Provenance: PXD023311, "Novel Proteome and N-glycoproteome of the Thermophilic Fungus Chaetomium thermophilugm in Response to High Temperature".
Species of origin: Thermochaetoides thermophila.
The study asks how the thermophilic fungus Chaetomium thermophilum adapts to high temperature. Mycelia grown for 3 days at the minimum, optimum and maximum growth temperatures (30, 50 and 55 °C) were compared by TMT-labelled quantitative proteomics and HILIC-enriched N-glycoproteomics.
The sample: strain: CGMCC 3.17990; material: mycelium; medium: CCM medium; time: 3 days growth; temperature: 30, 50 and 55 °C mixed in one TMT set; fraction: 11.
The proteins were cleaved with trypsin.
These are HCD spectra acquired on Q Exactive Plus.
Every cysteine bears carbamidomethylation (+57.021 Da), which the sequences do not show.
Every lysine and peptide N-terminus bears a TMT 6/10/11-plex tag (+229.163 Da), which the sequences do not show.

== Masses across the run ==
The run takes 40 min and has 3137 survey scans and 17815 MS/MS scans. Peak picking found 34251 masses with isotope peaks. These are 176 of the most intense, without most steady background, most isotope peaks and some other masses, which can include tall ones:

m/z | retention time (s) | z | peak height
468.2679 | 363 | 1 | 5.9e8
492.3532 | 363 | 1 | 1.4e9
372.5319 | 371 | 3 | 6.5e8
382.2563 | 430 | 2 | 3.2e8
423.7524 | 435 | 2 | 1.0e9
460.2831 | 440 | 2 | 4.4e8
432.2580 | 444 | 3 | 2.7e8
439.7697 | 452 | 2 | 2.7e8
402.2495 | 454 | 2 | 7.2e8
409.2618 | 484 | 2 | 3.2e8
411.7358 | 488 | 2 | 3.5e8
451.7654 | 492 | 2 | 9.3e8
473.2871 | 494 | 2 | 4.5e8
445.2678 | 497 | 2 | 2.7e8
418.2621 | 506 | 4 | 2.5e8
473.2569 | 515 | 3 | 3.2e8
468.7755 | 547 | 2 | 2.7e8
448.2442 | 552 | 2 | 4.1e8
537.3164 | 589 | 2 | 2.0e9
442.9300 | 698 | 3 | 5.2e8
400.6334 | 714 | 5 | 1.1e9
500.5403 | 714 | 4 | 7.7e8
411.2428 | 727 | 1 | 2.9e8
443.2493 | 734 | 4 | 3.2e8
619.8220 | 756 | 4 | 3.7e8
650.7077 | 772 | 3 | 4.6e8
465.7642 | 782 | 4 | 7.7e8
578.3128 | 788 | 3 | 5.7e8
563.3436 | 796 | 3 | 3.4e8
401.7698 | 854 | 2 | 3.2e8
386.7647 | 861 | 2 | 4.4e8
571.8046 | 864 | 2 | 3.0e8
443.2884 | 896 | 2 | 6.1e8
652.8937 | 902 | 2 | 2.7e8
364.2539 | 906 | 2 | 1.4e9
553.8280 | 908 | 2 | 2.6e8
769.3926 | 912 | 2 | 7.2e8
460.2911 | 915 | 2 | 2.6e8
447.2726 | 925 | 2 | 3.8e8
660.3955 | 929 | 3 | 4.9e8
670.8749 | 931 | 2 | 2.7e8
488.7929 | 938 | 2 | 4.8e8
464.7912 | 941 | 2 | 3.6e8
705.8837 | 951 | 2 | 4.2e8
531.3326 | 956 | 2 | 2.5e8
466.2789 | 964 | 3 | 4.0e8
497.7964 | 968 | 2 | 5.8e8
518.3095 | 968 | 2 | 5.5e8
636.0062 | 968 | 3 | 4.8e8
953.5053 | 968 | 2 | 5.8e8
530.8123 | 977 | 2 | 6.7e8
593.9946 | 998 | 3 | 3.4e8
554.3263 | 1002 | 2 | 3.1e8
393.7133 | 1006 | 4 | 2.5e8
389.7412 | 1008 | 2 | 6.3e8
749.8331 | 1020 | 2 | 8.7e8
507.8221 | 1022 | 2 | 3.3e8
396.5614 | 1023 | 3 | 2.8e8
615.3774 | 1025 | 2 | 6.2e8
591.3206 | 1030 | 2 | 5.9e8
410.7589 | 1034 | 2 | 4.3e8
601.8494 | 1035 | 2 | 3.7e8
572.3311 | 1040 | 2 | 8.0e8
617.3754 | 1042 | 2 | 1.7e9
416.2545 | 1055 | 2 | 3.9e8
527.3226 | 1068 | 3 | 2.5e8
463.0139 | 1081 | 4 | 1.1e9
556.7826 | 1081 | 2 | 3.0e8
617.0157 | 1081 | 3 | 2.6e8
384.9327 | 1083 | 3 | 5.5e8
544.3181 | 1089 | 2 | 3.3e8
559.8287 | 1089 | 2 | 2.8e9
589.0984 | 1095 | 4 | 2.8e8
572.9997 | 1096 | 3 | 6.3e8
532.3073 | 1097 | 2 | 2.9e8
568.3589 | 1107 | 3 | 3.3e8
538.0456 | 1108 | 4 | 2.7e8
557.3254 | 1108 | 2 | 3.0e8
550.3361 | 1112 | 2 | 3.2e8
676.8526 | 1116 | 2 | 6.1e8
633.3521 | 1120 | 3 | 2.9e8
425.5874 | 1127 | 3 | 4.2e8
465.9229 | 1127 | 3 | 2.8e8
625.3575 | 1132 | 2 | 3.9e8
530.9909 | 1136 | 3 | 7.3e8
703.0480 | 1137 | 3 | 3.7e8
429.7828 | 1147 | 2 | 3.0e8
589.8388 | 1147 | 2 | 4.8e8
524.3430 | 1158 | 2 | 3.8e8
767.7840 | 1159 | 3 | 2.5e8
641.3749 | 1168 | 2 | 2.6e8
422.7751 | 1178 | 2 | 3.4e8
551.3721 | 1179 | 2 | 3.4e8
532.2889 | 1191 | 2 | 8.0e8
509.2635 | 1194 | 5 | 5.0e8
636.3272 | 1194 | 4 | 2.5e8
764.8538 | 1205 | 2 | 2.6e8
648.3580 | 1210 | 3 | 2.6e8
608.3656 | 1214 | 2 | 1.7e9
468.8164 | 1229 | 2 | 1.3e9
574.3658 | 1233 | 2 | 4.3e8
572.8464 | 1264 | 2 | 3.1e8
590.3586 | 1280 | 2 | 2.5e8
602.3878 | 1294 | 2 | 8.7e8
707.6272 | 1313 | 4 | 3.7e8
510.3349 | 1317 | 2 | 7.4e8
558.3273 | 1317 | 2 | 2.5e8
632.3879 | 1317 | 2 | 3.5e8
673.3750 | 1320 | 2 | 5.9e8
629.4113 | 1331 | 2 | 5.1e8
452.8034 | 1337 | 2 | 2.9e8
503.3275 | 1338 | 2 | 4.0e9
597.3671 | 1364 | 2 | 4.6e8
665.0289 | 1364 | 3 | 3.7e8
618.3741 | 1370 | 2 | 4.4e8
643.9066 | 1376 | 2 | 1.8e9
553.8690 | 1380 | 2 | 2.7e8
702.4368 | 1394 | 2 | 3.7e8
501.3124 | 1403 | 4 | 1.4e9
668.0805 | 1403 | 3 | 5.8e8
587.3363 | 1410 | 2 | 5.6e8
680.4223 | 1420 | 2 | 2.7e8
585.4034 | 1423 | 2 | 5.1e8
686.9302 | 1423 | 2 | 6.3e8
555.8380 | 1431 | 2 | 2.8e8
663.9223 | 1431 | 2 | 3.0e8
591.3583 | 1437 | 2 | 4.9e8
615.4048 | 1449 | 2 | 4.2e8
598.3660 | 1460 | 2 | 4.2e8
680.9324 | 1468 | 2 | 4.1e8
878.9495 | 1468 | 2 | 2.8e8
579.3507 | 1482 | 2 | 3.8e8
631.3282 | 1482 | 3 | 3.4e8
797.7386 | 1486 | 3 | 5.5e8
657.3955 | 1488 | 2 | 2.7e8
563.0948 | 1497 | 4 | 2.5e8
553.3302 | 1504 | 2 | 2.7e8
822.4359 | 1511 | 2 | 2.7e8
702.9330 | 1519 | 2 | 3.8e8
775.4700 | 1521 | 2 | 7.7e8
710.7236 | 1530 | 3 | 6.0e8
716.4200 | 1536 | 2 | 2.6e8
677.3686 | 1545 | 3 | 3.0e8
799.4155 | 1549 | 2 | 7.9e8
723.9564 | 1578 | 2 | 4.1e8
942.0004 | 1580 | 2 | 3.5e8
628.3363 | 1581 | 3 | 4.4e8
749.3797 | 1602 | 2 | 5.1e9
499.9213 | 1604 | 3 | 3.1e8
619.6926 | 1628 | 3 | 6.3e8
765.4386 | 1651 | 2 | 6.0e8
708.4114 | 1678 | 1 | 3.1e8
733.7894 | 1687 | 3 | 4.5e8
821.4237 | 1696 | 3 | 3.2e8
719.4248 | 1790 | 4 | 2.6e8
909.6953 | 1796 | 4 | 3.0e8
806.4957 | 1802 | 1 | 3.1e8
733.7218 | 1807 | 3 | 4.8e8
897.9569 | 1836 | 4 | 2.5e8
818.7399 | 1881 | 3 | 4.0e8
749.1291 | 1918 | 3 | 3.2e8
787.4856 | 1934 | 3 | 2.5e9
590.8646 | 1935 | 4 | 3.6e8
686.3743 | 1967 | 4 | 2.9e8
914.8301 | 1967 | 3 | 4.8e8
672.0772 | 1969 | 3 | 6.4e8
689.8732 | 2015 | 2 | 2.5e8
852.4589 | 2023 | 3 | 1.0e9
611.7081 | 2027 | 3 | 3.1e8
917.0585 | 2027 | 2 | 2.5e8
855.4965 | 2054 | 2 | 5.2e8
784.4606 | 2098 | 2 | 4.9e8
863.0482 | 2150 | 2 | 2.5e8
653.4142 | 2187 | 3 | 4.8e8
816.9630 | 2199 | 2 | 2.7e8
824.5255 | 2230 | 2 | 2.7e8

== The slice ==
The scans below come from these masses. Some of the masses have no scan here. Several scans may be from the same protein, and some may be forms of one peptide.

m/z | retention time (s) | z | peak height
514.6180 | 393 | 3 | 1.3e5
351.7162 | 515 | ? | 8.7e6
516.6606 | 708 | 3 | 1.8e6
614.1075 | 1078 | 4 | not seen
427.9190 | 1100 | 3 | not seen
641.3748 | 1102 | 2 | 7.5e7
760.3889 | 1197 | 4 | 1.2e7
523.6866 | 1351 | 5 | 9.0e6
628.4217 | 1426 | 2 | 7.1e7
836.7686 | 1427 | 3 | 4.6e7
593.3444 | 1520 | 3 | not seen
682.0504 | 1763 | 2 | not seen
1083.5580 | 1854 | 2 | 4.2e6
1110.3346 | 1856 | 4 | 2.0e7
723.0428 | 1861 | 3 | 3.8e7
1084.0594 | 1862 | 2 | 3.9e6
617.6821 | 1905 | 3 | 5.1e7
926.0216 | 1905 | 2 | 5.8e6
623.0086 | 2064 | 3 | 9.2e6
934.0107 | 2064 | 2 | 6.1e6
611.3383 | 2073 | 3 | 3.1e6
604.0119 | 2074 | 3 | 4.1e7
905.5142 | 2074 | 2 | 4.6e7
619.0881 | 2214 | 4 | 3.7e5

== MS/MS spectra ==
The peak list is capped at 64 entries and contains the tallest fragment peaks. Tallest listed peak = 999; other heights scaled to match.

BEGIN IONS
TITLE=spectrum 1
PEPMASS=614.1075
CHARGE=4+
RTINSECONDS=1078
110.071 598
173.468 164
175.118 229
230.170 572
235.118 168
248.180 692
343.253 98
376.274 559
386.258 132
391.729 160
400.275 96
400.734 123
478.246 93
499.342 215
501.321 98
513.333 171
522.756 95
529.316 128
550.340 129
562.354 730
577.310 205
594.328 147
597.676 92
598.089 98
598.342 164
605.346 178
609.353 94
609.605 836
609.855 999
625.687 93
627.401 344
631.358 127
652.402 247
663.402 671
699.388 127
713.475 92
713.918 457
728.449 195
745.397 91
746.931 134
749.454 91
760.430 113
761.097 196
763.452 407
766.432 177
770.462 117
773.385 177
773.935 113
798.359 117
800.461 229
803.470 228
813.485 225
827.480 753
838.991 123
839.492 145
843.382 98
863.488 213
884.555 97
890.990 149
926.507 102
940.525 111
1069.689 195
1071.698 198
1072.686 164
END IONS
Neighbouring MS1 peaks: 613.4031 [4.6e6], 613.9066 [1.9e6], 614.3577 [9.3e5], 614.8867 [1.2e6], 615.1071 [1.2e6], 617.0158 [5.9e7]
Peak labels: 376.274 is y1 +K | 562.354 is y2 +W | 663.402 is y3 +T | 800.461 is y4 +H | 400.734 is y4++ | 863.488 is y10++ | 386.258 is b2 +GV | 499.342 is b3 +L | 627.401 is b4 +Q | 728.449 is b5 +T | 940.525 is b7 +PD | 713.918 is b9++ +KE | 763.452 is b10++ +V | 827.480 is b11++ +Q | 597.676 is b12+++ +H | 631.358 is b13+++ +T | 391.729 is y4-H2O++ | 609.605 is p-H2O++++ | 609.855 is p-NH3++++ | 699.388 is int(PDKE) | 926.507 is int(PDKEVQ) | 110.071 is immonium H | 230.170 is whole tag
Best candidate: GVLQTPDKEVQHTWK
P(correct): 99%
Protein: Putative spindle pole body component alp6 protein (CTHT_0063320, G0SED1, Chaetomium thermophilum)

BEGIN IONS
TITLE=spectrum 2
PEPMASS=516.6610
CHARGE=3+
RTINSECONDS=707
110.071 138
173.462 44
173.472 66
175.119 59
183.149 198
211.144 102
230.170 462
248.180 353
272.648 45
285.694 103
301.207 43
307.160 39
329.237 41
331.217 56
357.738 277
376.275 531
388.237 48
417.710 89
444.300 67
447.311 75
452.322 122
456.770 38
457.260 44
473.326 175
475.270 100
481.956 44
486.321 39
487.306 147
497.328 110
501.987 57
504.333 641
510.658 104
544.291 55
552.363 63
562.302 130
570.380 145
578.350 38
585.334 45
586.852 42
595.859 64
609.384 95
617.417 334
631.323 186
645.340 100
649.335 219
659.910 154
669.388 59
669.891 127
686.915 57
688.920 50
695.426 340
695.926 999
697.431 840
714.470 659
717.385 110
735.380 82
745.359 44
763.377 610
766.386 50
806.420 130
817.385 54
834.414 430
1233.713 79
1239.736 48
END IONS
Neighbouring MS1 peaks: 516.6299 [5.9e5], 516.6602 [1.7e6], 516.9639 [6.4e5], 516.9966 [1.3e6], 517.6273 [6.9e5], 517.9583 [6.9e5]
Peak labels: 376.275 is y1 +K | 452.322 is y4++ +GLK | 552.363 is y6++ +AE | 609.384 is y7++ +N | 331.217 is b1 +T | 645.340 is b4 +NAE | 586.852 is b7++ +GLK | 510.658 is p-H2O+++ | 230.170 is whole tag
Best candidate: TNAEGLKK
P(correct): 55%
Protein: Prefoldin subunit 2 (CTHT_0053930, G0SBK7, Chaetomium thermophilum), if the peptide is right

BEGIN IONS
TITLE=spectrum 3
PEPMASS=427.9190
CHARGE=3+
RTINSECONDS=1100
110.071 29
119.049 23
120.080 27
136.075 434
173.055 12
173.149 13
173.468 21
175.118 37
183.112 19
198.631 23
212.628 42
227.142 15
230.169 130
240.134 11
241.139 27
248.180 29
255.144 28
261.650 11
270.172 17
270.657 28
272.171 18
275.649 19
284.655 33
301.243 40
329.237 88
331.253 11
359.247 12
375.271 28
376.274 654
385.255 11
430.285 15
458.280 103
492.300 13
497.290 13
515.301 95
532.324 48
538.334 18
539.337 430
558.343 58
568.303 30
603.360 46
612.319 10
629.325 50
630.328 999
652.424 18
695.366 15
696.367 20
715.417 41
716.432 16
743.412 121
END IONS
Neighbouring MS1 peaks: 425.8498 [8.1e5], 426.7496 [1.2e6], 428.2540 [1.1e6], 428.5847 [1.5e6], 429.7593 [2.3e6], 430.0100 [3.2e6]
Peak labels: 376.274 is y1 +K | 539.337 is y2 +Y | 270.172 is y2++ | 652.424 is y3 +L | 329.237 is b1 +V | 458.280 is b2 +E | 515.301 is b3 +G | 630.328 is b4 +D | 743.412 is b5 +L | 359.247 is y1-NH3 | 497.290 is b3-H2O | 612.319 is b4-H2O | 301.243 is a1 | 430.285 is a2 | 715.417 is a5 | 173.055 is int(GD) | 136.075 is immonium Y | 230.169 is whole tag
Best candidate: VEGDLYK
P(correct): 98%
Protein: nitric oxide dioxygenase (CTHT_0019520, G0S336, Chaetomium thermophilum)

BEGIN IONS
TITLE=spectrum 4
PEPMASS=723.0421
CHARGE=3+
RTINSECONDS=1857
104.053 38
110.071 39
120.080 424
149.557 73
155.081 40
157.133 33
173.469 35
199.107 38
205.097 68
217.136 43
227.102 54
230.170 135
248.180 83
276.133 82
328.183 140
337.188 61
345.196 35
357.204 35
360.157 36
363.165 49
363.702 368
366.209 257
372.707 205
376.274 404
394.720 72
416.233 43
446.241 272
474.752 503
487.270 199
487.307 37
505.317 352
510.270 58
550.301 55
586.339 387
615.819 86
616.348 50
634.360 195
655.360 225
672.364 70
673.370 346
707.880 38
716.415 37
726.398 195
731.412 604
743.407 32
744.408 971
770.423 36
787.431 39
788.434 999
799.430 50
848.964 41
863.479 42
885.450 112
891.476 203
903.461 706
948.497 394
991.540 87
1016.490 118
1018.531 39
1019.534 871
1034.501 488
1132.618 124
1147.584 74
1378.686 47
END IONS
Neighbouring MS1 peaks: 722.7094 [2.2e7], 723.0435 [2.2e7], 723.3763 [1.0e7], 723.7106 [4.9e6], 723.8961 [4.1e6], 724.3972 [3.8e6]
Peak labels: 376.274 is y1 +K | 505.317 is y2 +E | 634.360 is y3 +E | 731.412 is y4 +P | 366.209 is y4++ | 788.434 is y5 +G | 394.720 is y5++ | 903.461 is y6 +D | 1034.501 is y7 +M | 1147.584 is y8 +I | 345.196 is b1 +D | 416.233 is b2 +A | 487.270 is b3 +A | 586.339 is b4 +V | 673.370 is b5 +S | 744.408 is b6 +A | 891.476 is b7 +F | 948.497 is b8 +G | 1019.534 is b9 +A | 1132.618 is b10 +I | 1378.686 is b12 +MD | 487.307 is y2-H2O | 616.348 is y3-H2O | 357.204 is y4-H2O++ | 770.423 is y5-H2O | 885.450 is y6-H2O | 1016.490 is y7-H2O | 655.360 is b5-H2O | 726.398 is b6-H2O | 716.415 is a6 | 863.479 is a7 | 991.540 is a9 | 155.081 is int(GP) | 199.107 is int(PE-CO) | 205.097 is int(FG) | 227.102 is int(PE) | 276.133 is int(AFG) | 360.157 is int(IMD) | 363.165 is int(SAFG) | 104.053 is immonium M | 120.080 is immonium F | 230.170 is whole tag
Best candidate: DAAVSAFGAIMDGPEEK at M+1
P(correct): 99%
Protein: Importin-95 (CTHT_0012280, G0S143, Chaetomium thermophilum)

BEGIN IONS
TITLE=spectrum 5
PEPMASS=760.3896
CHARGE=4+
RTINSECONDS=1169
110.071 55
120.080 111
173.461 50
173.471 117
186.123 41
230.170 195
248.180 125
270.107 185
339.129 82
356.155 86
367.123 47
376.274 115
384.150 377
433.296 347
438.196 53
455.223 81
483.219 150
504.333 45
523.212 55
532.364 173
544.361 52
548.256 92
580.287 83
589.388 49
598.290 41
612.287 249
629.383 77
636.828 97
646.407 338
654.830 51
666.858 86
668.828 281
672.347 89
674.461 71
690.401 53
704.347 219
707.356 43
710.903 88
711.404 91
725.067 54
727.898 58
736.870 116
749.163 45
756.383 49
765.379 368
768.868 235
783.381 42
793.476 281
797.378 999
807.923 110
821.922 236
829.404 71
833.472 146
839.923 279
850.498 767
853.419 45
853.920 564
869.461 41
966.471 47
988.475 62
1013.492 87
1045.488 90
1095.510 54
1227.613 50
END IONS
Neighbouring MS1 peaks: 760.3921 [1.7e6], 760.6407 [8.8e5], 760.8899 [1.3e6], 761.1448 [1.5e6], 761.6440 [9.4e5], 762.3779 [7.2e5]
Peak labels: no ion series assigned
Best candidate: unknown

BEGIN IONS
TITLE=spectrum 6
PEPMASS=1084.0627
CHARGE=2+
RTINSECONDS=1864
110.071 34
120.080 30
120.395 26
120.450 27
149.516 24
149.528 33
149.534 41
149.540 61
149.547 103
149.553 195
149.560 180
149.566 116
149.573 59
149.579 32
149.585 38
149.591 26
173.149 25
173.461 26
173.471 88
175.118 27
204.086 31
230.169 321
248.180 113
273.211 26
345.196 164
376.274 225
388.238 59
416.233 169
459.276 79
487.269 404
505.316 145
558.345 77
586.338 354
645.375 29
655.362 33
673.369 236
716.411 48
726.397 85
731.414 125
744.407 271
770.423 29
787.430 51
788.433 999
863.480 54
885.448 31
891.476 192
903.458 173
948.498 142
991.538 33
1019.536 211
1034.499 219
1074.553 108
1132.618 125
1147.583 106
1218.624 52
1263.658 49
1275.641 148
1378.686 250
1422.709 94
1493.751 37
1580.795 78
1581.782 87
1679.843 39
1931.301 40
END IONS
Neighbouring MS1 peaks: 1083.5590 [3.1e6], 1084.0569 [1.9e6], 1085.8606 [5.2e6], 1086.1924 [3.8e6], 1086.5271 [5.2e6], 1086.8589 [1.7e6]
Peak labels: 376.274 is y1 +K | 505.316 is y2 +E | 731.414 is y4 +PE | 788.433 is y5 +G | 903.458 is y6 +D | 1034.499 is y7 +M | 1147.583 is y8 +I | 1218.624 is y9 +A | 1275.641 is y10 +G | 1422.709 is y11 +F | 1493.751 is y12 +A | 1679.843 is y14 +VS | 345.196 is b1 +D | 416.233 is b2 +A | 487.269 is b3 +A | 586.338 is b4 +V | 673.369 is b5 +S | 744.407 is b6 +A | 891.476 is b7 +F | 948.498 is b8 +G | 1019.536 is b9 +A | 1132.618 is b10 +I | 1263.658 is b11 +M | 1378.686 is b12 +D | 770.423 is y5-H2O | 885.448 is y6-H2O | 655.362 is b5-H2O | 726.397 is b6-H2O | 388.238 is a2 | 459.276 is a3 | 558.345 is a4 | 645.375 is a5 | 716.411 is a6 | 863.480 is a7 | 991.538 is a9 | 1074.553 is p-H2O++ | 120.080 is immonium F | 230.169 is whole tag
Best candidate: DAAVSAFGAIMDGPEEK at M+1
P(correct): 99%
Protein: Importin-95 (CTHT_0012280, G0S143, Chaetomium thermophilum)

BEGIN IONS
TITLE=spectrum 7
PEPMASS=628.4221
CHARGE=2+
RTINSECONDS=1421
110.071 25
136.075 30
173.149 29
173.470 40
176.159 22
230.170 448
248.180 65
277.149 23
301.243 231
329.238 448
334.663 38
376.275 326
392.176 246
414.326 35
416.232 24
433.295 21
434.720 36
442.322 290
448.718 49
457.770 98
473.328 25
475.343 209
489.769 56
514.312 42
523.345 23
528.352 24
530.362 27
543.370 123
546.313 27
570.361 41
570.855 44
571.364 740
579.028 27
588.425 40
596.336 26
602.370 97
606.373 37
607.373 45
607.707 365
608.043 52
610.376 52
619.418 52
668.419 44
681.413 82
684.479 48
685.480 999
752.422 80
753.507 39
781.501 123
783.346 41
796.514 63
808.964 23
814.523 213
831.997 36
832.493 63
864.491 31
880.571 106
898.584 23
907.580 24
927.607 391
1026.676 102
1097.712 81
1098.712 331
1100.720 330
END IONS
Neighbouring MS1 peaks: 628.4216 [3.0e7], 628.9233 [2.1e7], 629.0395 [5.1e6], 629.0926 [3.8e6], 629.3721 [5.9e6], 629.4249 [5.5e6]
Peak labels: 376.275 is y1 +K | 475.343 is y2 +V | 588.425 is y3 +I | 685.480 is y4 +P | 814.523 is y5 +E | 927.607 is y6 +L | 329.238 is b1 +V | 442.322 is b2 +L | 571.364 is b3 +E | 668.419 is b4 +P | 781.501 is b5 +I | 880.571 is b6 +V | 796.514 is y5-H2O | 301.243 is a1 | 414.326 is a2 | 543.370 is a3 | 753.507 is a5 | 619.418 is p-H2O++ | 230.170 is whole tag
Best candidate: VLEPIVK
P(correct): 99%
Protein: Importin-95 (CTHT_0012280, G0S143, Chaetomium thermophilum)

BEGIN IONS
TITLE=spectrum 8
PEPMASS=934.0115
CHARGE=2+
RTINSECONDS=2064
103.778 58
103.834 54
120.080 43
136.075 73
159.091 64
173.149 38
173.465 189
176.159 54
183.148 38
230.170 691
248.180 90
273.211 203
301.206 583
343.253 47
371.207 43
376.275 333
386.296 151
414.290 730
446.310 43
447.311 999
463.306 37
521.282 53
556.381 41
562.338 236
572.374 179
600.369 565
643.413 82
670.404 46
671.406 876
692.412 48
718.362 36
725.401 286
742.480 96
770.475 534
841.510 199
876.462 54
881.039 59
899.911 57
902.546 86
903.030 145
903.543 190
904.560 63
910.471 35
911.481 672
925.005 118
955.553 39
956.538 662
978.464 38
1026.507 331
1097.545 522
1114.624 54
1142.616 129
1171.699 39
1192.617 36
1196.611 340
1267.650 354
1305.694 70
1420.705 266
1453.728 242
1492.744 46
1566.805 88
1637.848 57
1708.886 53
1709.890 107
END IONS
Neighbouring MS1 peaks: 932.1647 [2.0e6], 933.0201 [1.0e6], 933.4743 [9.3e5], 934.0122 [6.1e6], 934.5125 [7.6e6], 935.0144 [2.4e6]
Peak labels: 376.275 is y1 +K | 447.311 is y2 +A | 562.338 is y3 +D | 725.401 is y4 +Y | 911.481 is y5 +W | 1026.507 is y6 +D | 1097.545 is y7 +A | 1196.611 is y8 +V | 1267.650 is y9 +A | 1453.728 is y10 +W | 1566.805 is y11 +L | 301.206 is b1 +A | 414.290 is b2 +L | 600.369 is b3 +W | 671.406 is b4 +A | 770.475 is b5 +V | 841.510 is b6 +A | 956.538 is b7 +D | 1142.616 is b8 +W | 1420.705 is b10 +YD | 718.362 is y10-H2O++ | 273.211 is a1 | 386.296 is a2 | 572.374 is a3 | 643.413 is a4 | 742.480 is a5 | 1114.624 is a8 | 925.005 is p-H2O++ | 371.207 is int(LWA) | 136.075 is immonium Y | 159.091 is immonium W | 230.170 is whole tag
Best candidate: ALWAVADWYDAK
P(correct): 99%
Protein: NAD-dependent epimerase/dehydratase domain-containing protein (CTHT_0053440, G0SDY4, Chaetomium thermophilum)

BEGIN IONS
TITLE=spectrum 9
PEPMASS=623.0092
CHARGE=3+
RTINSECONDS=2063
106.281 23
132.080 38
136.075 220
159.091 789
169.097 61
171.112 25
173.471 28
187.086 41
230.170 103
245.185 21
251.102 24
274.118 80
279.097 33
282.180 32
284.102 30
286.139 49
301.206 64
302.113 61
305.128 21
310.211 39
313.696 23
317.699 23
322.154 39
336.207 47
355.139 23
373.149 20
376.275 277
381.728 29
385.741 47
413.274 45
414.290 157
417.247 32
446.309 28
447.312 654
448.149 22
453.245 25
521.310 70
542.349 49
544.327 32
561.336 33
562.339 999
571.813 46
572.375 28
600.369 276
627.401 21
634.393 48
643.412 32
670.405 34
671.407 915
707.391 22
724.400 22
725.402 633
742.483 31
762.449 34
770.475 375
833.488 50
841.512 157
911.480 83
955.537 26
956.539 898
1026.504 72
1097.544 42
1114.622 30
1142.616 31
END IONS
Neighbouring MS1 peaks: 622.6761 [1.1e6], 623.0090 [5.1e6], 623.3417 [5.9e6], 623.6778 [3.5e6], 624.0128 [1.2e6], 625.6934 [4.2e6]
The same neutral mass as scan 8, in a different charge state and at about the same time. Shared peaks include that scan's b8, y1, y2, y3, y4, y5, y6 and y7.
Peak labels: 376.275 is y1 +K | 447.312 is y2 +A | 562.339 is y3 +D | 725.402 is y4 +Y | 911.480 is y5 +W | 1026.504 is y6 +D | 1097.544 is y7 +A | 301.206 is b1 +A | 414.290 is b2 +L | 600.369 is b3 +W | 671.407 is b4 +A | 770.475 is b5 +V | 841.512 is b6 +A | 956.539 is b7 +D | 1142.616 is b8 +W | 544.327 is y3-H2O | 707.391 is y4-H2O | 572.375 is a3 | 643.412 is a4 | 742.483 is a5 | 1114.622 is a8 | 171.112 is int(AV) | 251.102 is int(YD-CO) | 274.118 is int(DW-CO) | 279.097 is int(YD) | 286.139 is int(VAD) | 302.113 is int(DW) | 373.149 is int(ADW) | 136.075 is immonium Y | 159.091 is immonium W | 230.170 is whole tag
Best candidate: ALWAVADWYDAK
P(correct): 99%
Protein: NAD-dependent epimerase/dehydratase domain-containing protein (CTHT_0053440, G0SDY4, Chaetomium thermophilum)

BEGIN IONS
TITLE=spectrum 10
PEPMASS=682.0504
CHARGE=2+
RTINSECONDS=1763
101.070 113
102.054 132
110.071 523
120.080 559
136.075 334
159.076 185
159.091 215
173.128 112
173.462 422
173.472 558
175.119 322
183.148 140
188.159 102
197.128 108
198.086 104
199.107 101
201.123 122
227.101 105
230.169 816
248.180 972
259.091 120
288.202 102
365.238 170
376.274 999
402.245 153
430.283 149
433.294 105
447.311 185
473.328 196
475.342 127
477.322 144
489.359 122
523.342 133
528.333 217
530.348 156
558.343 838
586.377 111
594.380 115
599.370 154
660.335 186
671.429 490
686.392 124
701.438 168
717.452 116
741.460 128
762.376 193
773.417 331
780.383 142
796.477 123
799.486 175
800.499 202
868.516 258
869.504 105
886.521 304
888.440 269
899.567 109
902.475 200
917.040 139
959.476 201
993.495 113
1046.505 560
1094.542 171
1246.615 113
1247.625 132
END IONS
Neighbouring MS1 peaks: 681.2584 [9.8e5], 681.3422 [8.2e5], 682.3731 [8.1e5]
Peak labels: no ion series assigned
Best candidate: no peptide assigned
Seems to contain ions of: TVQIQSISADIEEAGVR, 3+, precursor 682.37. Ions: 175.119 is y1 | 402.245 is y4 | 430.283 is b2 | 558.343 is b3 | 660.335 is y6 | 671.429 is b4 | 773.417 is y7 | 799.486 is b5 | 886.521 is b6 | 888.440 is y8 | 959.476 is y9 | 1046.505 is y10

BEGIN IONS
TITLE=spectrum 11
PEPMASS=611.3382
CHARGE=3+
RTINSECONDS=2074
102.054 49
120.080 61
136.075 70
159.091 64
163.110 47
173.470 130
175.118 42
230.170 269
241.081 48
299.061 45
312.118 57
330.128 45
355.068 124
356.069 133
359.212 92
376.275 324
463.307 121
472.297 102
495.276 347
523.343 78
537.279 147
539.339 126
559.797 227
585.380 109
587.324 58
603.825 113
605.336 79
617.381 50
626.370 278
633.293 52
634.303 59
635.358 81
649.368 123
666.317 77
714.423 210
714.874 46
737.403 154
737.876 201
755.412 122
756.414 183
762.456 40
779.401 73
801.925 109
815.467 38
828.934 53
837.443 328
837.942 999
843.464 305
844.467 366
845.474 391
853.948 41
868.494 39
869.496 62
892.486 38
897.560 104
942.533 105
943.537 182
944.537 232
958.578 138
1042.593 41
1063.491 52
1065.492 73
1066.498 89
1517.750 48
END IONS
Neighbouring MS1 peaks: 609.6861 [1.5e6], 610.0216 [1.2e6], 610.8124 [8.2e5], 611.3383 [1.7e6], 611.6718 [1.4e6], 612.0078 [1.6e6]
Peak labels: no ion series assigned
Best candidate: no peptide assigned

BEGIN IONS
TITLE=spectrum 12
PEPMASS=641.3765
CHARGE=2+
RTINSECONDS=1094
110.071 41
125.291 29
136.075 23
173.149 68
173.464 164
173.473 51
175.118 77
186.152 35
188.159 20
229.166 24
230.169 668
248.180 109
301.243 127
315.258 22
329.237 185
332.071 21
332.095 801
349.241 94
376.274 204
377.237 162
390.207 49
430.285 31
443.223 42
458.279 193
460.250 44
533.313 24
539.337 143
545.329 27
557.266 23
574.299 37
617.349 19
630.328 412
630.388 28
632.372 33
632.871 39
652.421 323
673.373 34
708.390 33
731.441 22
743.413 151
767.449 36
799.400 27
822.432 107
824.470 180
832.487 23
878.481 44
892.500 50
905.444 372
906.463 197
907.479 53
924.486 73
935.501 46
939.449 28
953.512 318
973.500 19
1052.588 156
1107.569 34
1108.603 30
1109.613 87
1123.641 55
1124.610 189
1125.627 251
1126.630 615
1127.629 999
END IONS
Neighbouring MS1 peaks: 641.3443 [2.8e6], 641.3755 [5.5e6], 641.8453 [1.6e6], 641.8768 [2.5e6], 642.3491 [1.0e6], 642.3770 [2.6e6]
The same neutral mass as scan 3, at another charge and at about the same time. The peaks in common include that scan's b1, b2, b4, b5, y1, y2 and y3.
Peak labels: 376.274 is y1 +K | 539.337 is y2 +Y | 652.421 is y3 +L | 767.449 is y4 +D | 824.470 is y5 +G | 953.512 is y6 +E | 329.237 is b1 +V | 458.279 is b2 +E | 630.328 is b4 +GD | 743.413 is b5 +L | 935.501 is y6-H2O | 301.243 is a1 | 430.285 is a2 | 632.372 is p-H2O++ | 136.075 is immonium Y | 230.169 is whole tag | 632.871 is p-H2O++ isotope
Best candidate: VEGDLYK
P(correct): 99%
Protein: nitric oxide dioxygenase (CTHT_0019520, G0S336, Chaetomium thermophilum)

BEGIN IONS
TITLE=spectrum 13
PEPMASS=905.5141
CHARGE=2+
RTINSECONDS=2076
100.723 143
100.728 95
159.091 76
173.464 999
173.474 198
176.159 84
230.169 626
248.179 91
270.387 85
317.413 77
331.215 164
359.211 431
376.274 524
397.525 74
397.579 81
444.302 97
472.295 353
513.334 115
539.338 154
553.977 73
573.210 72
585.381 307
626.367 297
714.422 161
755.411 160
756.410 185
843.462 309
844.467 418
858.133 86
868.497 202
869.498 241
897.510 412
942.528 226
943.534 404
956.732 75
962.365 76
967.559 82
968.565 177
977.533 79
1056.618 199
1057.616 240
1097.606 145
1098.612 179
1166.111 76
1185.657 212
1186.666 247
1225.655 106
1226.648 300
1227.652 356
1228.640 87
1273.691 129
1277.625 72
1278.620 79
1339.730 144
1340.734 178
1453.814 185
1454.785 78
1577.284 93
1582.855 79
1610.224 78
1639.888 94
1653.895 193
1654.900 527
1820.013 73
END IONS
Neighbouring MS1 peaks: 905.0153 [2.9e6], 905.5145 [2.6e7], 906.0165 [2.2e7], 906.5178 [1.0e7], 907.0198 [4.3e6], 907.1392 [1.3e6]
Peak labels: 376.274 is y1 +K | 539.338 is y2 +Y | 626.367 is y3 +S | 755.411 is y4 +E | 868.497 is y5 +I | 967.559 is y6 +V | 1225.655 is y8 +EE | 359.211 is b1 +E | 472.295 is b2 +L | 585.381 is b3 +I | 714.422 is b4 +E | 843.462 is b5 +E | 942.528 is b6 +V | 331.215 is a1 | 444.302 is a2 | 230.169 is whole tag
Best candidate: ELIEEVIESYK
P(correct): 99%
Protein: NAD-dependent epimerase/dehydratase domain-containing protein (CTHT_0053440, G0SDY4, Chaetomium thermophilum)

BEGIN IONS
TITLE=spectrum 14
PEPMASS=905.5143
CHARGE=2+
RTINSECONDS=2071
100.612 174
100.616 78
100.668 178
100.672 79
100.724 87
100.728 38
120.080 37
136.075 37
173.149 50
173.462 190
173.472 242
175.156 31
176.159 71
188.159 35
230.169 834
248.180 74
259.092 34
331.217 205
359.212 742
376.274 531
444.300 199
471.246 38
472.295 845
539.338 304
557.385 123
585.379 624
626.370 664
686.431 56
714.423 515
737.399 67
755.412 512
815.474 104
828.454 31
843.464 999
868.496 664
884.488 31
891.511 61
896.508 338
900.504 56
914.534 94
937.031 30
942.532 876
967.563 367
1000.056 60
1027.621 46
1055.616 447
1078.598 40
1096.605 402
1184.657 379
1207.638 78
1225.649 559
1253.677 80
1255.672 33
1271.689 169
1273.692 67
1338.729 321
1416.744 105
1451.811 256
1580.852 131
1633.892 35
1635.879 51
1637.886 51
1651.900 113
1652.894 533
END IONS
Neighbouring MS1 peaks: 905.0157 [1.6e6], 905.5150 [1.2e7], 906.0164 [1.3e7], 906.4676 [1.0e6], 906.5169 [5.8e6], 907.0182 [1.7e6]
Same precursor as scan 13 and at about the same time. Shared peaks include that scan's b6, y1, y2, y3, y4, y5, y6 and y8.
Peak labels: 376.274 is y1 +K | 539.338 is y2 +Y | 626.370 is y3 +S | 755.412 is y4 +E | 868.496 is y5 +I | 967.563 is y6 +V | 1096.605 is y7 +E | 1225.649 is y8 +E | 1338.729 is y9 +I | 1451.811 is y10 +L | 359.212 is b1 +E | 472.295 is b2 +L | 585.379 is b3 +I | 714.423 is b4 +E | 843.464 is b5 +E | 942.532 is b6 +V | 1055.616 is b7 +I | 1184.657 is b8 +E | 1271.689 is b9 +S | 737.399 is y4-H2O | 1078.598 is y7-H2O | 1207.638 is y8-H2O | 1253.677 is b9-H2O | 1416.744 is b10-H2O | 331.217 is a1 | 444.300 is a2 | 557.385 is a3 | 686.431 is a4 | 815.474 is a5 | 914.534 is a6 | 1027.621 is a7 | 896.508 is p-H2O++ | 259.092 is int(EE) | 471.246 is int(IEEV) | 136.075 is immonium Y | 230.169 is whole tag
Best candidate: ELIEEVIESYK
P(correct): 99%
Protein: NAD-dependent epimerase/dehydratase domain-containing protein (CTHT_0053440, G0SDY4, Chaetomium thermophilum)

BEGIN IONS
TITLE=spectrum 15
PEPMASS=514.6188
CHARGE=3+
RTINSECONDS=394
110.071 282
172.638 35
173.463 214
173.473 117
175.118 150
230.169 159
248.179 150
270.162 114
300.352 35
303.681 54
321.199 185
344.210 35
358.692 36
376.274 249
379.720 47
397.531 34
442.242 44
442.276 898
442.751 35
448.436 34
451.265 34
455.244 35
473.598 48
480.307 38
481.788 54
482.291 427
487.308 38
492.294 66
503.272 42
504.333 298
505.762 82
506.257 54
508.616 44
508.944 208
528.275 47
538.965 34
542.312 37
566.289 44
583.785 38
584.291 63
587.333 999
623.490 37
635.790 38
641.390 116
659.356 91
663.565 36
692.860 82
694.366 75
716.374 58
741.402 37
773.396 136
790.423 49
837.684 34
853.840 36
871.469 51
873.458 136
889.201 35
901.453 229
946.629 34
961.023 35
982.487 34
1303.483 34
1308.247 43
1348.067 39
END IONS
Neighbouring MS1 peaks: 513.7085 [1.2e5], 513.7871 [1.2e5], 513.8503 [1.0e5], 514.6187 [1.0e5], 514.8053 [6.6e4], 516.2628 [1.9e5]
Peak labels: 376.274 is y1 +K | 504.333 is y2 +Q | 641.390 is y3 +H | 321.199 is y3++ | 344.210 is b1 +N | 659.356 is b4 +VSE | 716.374 is b5 +G | 773.396 is b6 +G | 901.453 is b7 +Q | 583.785 is b9++ +HQ | 487.308 is y2-NH3 | 873.458 is a7 | 508.616 is p-H2O+++ | 508.944 is p-NH3+++ | 110.071 is immonium H | 230.169 is whole tag
Best candidate: NVSEGGQHQK
P(correct): 99%
Protein: Importin-95 (CTHT_0012280, G0S143, Chaetomium thermophilum)

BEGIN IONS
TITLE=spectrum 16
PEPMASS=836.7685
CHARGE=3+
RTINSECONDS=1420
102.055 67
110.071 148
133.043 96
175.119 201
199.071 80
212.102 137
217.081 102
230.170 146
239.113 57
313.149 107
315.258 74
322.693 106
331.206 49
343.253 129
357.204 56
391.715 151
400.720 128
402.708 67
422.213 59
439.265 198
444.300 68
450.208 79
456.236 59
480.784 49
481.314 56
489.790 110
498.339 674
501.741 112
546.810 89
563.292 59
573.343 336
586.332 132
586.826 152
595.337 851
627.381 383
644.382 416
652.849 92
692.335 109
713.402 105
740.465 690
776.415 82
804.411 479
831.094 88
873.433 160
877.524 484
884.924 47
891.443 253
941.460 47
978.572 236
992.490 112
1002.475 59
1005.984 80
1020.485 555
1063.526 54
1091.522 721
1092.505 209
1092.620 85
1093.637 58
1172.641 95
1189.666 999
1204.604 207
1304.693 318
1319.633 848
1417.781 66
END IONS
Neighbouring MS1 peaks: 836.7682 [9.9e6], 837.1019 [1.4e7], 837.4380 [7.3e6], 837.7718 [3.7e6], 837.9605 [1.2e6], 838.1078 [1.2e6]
Peak labels: 175.119 is y1 +R | 498.339 is y4 +PLI | 627.381 is y5 +E | 740.465 is y6 +L | 877.524 is y7 +H | 439.265 is y7++ | 978.572 is y8 +T | 489.790 is y8++ | 1092.620 is y9 +N | 546.810 is y9++ | 1189.666 is y10 +P | 595.337 is y10++ | 1304.693 is y11 +D | 652.849 is y11++ | 1417.781 is y12 +I | 343.253 is b1 +I | 444.300 is b2 +T | 573.343 is b3 +E | 644.382 is b4 +A | 804.411 is b5 +C | 891.443 is b6 +S | 1020.485 is b7 +E | 1091.522 is b8 +A | 1204.604 is b9 +I | 1319.633 is b10 +D | 884.924 is b14++ | 941.460 is b15++ +L | 1005.984 is b16++ +E | 481.314 is y4-NH3 | 480.784 is y8-H2O++ | 1172.641 is y10-NH3 | 586.332 is y10-H2O++ | 586.826 is y10-NH3++ | 873.433 is b6-H2O | 1002.475 is b7-H2O | 315.258 is a1 | 776.415 is a5 | 992.490 is a7 | 1063.526 is a8 | 831.094 is p-NH3+++ | 199.071 is int(SE-H2O) | 212.102 is int(PN) | 217.081 is int(SE) | 239.113 is int(TH) | 313.149 is int(PNT) | 450.208 is int(PNTH) | 563.292 is int(PNTHL) | 692.335 is int(PNTHLE) | 102.055 is immonium E | 110.071 is immonium H | 133.043 is immonium C(cam) | 230.170 is whole tag
Best candidate: ITEACSEAIDPNTHLEPLIR
P(correct): 99%
Protein: Importin-95 (CTHT_0012280, G0S143, Chaetomium thermophilum)

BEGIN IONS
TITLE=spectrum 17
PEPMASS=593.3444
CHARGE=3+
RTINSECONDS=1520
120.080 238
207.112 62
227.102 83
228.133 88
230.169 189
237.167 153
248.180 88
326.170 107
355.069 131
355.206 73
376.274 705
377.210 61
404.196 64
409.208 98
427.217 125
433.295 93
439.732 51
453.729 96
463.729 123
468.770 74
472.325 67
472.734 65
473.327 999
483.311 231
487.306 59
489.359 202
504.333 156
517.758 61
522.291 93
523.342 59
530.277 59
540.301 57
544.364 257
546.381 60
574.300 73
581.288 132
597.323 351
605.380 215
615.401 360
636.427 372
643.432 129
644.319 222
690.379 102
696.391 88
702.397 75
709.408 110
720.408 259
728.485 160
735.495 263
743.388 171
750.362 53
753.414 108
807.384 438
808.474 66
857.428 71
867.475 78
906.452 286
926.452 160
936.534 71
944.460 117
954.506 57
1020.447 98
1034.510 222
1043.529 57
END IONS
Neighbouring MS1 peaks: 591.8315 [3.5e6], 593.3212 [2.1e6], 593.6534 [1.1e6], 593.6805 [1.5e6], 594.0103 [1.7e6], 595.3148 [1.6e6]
Peak labels: 376.274 is y1 +K | 489.359 is y2 +L | 636.427 is y3 +F | 735.495 is y4 +V | 530.277 is b3 +AND | 644.319 is b4 +N | 743.388 is b5 +V | 857.428 is b6 +N | 944.460 is b7 +S | 1043.529 is b8 +V | 926.452 is b7-H2O | 120.080 is immonium F | 230.169 is whole tag
Best candidate: ANDNVNSVVFLK
P(correct): 99%
Protein: nitric oxide dioxygenase (CTHT_0019520, G0S336, Chaetomium thermophilum)

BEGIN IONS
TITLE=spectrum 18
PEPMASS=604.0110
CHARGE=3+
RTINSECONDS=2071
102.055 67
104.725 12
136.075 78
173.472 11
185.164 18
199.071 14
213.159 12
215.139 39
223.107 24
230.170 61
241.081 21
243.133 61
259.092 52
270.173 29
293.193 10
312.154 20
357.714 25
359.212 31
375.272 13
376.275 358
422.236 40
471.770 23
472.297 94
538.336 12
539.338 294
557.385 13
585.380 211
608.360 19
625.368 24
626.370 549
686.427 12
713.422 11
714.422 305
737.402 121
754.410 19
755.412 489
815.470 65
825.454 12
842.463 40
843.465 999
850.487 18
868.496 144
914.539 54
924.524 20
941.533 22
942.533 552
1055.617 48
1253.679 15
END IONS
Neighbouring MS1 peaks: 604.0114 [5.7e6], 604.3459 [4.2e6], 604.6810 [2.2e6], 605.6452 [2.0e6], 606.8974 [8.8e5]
The same neutral mass as scan 13, at another charge and at about the same time. Recurring here: that scan's b4, b5, b6, y1, y2, y3, y4 and y5.
Peak labels: 376.275 is y1 +K | 539.338 is y2 +Y | 270.173 is y2++ | 626.370 is y3 +S | 755.412 is y4 +E | 868.496 is y5 +I | 359.212 is b1 +E | 472.297 is b2 +L | 585.380 is b3 +I | 714.422 is b4 +E | 843.465 is b5 +E | 942.533 is b6 +V | 1055.617 is b7 +I | 608.360 is y3-H2O | 737.402 is y4-H2O | 850.487 is y5-H2O | 825.454 is b5-H2O | 924.524 is b6-H2O | 1253.679 is b9-H2O | 557.385 is a3 | 686.427 is a4 | 815.470 is a5 | 914.539 is a6 | 185.164 is int(VI-CO) | 213.159 is int(VI) | 215.139 is int(IE-CO) | 241.081 is int(EE-H2O) | 243.133 is int(IE) | 259.092 is int(EE) | 102.055 is immonium E | 136.075 is immonium Y | 230.170 is whole tag
Best candidate: ELIEEVIESYK
P(correct): 99%
Protein: NAD-dependent epimerase/dehydratase domain-containing protein (CTHT_0053440, G0SDY4, Chaetomium thermophilum)

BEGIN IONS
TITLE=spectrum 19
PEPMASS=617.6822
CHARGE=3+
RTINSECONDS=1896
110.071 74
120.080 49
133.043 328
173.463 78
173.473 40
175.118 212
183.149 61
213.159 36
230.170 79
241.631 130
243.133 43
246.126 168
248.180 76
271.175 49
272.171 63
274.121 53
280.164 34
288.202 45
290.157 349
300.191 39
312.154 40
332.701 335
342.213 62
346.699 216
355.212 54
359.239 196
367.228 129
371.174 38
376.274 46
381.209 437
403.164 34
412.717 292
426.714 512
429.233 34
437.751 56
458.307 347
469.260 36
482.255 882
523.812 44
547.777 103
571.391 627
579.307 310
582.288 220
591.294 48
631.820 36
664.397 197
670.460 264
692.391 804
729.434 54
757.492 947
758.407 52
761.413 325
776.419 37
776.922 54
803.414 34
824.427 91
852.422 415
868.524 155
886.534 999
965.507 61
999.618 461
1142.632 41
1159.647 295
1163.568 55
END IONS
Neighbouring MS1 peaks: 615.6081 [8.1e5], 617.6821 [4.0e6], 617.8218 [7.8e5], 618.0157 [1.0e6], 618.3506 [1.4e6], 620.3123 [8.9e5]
Peak labels: 175.118 is y1 +R | 288.202 is y2 +I | 359.239 is y3 +A | 458.307 is y4 +V | 571.391 is y5 +L | 670.460 is y6 +V | 757.492 is y7 +S | 886.534 is y8 +E | 999.618 is y9 +I | 1159.647 is y10 +C | 367.228 is b1 +H | 482.255 is b2 +D | 241.631 is b2++ | 579.307 is b3 +P | 290.157 is b3++ | 692.391 is b4 +L | 346.699 is b4++ | 852.422 is b5 +C | 426.714 is b5++ | 965.507 is b6 +I | 547.777 is b7++ +E | 591.294 is b8++ +S | 271.175 is y2-NH3 | 342.213 is y3-NH3 | 868.524 is y8-H2O | 1163.568 is b8-H2O | 582.288 is b8-H2O++ | 631.820 is b9-H2O++ | 664.397 is a4 | 824.427 is a5 | 213.159 is int(VL) | 243.133 is int(IE) | 246.126 is int(LC-CO) | 274.121 is int(LC) | 300.191 is int(SVL) | 371.174 is int(PLC) | 403.164 is int(CIE) | 429.233 is int(IESV) | 110.071 is immonium H | 133.043 is immonium C(cam) | 230.170 is whole tag
Best candidate: HDPLCIESVLVAIR
P(correct): 99%
Protein: Ubiquitin conjugating enzyme-like protein (CTHT_0041730, G0SAC0, Chaetomium thermophilum)

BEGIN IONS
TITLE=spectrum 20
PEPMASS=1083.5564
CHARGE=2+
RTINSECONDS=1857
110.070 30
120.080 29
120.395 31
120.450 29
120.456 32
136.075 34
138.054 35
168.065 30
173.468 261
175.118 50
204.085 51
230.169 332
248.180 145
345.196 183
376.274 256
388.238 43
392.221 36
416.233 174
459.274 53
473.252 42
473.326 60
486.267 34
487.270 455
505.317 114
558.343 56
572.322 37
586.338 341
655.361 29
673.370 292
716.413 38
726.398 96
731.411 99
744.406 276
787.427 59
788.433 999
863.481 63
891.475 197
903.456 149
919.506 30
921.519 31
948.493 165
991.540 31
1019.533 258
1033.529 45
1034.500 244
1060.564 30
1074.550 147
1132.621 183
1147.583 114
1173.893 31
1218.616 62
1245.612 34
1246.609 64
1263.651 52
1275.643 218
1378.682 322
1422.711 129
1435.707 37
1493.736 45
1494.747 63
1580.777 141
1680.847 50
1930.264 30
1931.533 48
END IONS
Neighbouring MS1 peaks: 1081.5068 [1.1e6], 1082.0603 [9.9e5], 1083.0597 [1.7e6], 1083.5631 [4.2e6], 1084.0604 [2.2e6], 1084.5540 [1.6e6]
Peak labels: 376.274 is y1 +K | 505.317 is y2 +E | 731.411 is y4 +PE | 788.433 is y5 +G | 903.456 is y6 +D | 1034.500 is y7 +M | 1147.583 is y8 +I | 1218.616 is y9 +A | 1275.643 is y10 +G | 1422.711 is y11 +F | 1493.736 is y12 +A | 1580.777 is y13 +S | 345.196 is b1 +D | 416.233 is b2 +A | 487.270 is b3 +A | 586.338 is b4 +V | 673.370 is b5 +S | 744.406 is b6 +A | 891.475 is b7 +F | 948.493 is b8 +G | 1019.533 is b9 +A | 1132.621 is b10 +I | 1263.651 is b11 +M | 1378.682 is b12 +D | 1435.707 is b13 +G | 655.361 is b5-H2O | 726.398 is b6-H2O | 388.238 is a2 | 459.274 is a3 | 558.343 is a4 | 716.413 is a6 | 863.481 is a7 | 991.540 is a9 | 1074.550 is p-H2O++ | 120.080 is immonium F | 230.169 is whole tag | 1494.747 is y12 isotope
Best candidate: DAAVSAFGAIMDGPEEK
P(correct): 99%
Protein: Importin-95 (CTHT_0012280, G0S143, Chaetomium thermophilum)

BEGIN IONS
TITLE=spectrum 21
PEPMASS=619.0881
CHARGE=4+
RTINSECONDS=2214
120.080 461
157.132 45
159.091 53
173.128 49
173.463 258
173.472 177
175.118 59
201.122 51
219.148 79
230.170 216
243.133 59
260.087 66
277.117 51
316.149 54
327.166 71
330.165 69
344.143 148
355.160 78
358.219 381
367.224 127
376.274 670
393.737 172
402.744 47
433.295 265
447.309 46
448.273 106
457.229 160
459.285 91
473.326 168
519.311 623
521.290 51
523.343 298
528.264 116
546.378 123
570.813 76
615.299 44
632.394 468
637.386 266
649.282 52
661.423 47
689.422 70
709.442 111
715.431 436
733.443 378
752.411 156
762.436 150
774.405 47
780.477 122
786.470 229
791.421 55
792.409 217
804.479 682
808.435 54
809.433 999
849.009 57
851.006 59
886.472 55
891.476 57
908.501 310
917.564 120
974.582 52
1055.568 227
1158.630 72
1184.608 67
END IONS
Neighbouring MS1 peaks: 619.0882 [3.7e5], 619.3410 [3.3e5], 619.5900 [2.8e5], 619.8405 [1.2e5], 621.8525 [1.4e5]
Peak labels: 376.274 is y1 +K | 523.343 is y2 +F | 637.386 is y3 +N | 752.411 is y4 +N(deam) | 809.433 is y5 +G | 908.501 is y6 +V | 1055.568 is y7 +F | 1184.608 is y8 +E | 448.273 is b2 +FA | 519.311 is b3 +A | 632.394 is b4 +I | 733.443 is b5 +T | 804.479 is b6 +A | 917.564 is b7 +L | 974.582 is b8 +G | 792.409 is y5-NH3 | 891.476 is y6-NH3 | 715.431 is b5-H2O | 786.470 is b6-H2O | 1158.630 is b10-H2O | 173.128 is int(SL-CO) | 201.122 is int(SL) | 243.133 is int(LE) | 260.087 is int(GDS) | 277.117 is int(EF) | 316.149 is int(DSL) | 330.165 is int(SLE) | 120.080 is immonium F | 230.170 is whole tag
Best candidate: FAAITALGDSLEFVGN(deam)NFK
P(correct): 95%
Other contenders: FAAITALGDSLEFVGNN(deam)FK 5%
Protein: Importin-95 (CTHT_0012280, G0S143, Chaetomium thermophilum)

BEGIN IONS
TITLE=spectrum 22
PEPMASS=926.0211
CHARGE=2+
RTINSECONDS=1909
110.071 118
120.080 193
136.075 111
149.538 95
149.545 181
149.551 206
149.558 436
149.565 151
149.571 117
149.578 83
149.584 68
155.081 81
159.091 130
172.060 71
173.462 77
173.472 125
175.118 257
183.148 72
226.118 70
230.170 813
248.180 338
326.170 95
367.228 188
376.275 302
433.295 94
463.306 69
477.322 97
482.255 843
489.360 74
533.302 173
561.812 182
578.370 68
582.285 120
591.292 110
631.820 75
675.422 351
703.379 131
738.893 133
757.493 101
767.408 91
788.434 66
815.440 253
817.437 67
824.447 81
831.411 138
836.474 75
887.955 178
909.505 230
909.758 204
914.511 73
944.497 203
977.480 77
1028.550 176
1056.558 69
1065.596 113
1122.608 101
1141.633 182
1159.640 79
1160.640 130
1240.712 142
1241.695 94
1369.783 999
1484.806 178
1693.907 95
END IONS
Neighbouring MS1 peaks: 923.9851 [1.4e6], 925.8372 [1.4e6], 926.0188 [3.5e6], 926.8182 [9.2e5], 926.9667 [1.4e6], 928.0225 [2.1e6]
The same neutral mass as scan 19, in a different charge state and at about the same time. The peaks in common include that scan's b1, b2, b8++, y1, y7 and y10.
Peak labels: 175.118 is y1 +R | 757.493 is y7 | 1159.640 is y10 +CIE | 1369.783 is y12 +PL | 1484.806 is y13 +D | 367.228 is b1 +H | 482.255 is b2 +D | 591.292 is b8++ | 1141.633 is y10-H2O | 582.285 is b8-H2O++ | 631.820 is b9-H2O++ | 326.170 is int(DPL) | 110.071 is immonium H | 230.170 is whole tag
Best candidate: HDPLCIESVLVAIR
P(correct): 90%
Protein: Ubiquitin conjugating enzyme-like protein (CTHT_0041730, G0SAC0, Chaetomium thermophilum)

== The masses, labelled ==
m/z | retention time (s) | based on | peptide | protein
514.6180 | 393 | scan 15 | NVSEGGQHQK | Importin-95 (G0S143)
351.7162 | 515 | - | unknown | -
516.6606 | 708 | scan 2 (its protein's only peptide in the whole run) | TNAEGLKK (uncertain) | Prefoldin subunit 2 (G0SBK7), if the peptide is right (rests on one peptide)
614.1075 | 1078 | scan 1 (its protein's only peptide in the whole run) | GVLQTPDKEVQHTWK | Putative spindle pole body component alp6 protein (G0SED1) (rests on one peptide)
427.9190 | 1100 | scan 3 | VEGDLYK | nitric oxide dioxygenase (G0S336)
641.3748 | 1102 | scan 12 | VEGDLYK | nitric oxide dioxygenase (G0S336)
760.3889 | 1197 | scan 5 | unknown | -
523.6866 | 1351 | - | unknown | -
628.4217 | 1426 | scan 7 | VLEPIVK | Importin-95 (G0S143)
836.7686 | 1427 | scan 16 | ITEACSEAIDPNTHLEPLIR | Importin-95 (G0S143)
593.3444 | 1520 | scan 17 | ANDNVNSVVFLK | nitric oxide dioxygenase (G0S336)
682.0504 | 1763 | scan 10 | unknown | -
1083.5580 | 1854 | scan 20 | DAAVSAFGAIMDGPEEK | Importin-95 (G0S143)
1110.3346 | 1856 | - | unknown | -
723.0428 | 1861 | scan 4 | DAAVSAFGAIMDGPEEK at M+1 | Importin-95 (G0S143)
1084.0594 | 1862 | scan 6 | DAAVSAFGAIMDGPEEK at M+1 | Importin-95 (G0S143)
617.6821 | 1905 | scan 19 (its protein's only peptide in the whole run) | HDPLCIESVLVAIR | Ubiquitin conjugating enzyme-like protein (G0SAC0) (rests on one peptide)
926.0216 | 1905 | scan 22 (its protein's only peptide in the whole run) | HDPLCIESVLVAIR | Ubiquitin conjugating enzyme-like protein (G0SAC0) (rests on one peptide)
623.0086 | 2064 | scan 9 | ALWAVADWYDAK | NAD-dependent epimerase/dehydratase domain-containing protein (G0SDY4)
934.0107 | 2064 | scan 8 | ALWAVADWYDAK | NAD-dependent epimerase/dehydratase domain-containing protein (G0SDY4)
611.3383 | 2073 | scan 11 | unknown | -
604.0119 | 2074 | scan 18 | ELIEEVIESYK | NAD-dependent epimerase/dehydratase domain-containing protein (G0SDY4)
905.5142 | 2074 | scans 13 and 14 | ELIEEVIESYK | NAD-dependent epimerase/dehydratase domain-containing protein (G0SDY4)
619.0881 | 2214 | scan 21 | FAAITALGDSLEFVGN(deam)NFK (site uncertain) | Importin-95 (G0S143)

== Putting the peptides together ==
- Scans 3, 12 and 17: 2 peptides of nitric oxide dioxygenase (CTHT_0019520, G0S336, Chaetomium thermophilum). These scans cover residues 139-145 and 332-343 of its 421 residues.
- Scans 4, 6, 7, 15, 16, 20 and 21: 5 peptides of Importin-95 (CTHT_0012280, G0S143, Chaetomium thermophilum). These scans cover residues 142-151, 199-217, 389-412 and 440-459 of its 877 residues.
- Scans 8, 9, 13, 14 and 18: 2 peptides of NAD-dependent epimerase/dehydratase domain-containing protein (CTHT_0053440, G0SDY4, Chaetomium thermophilum). These scans cover residues 226-237 and 360-370 of its 376 residues.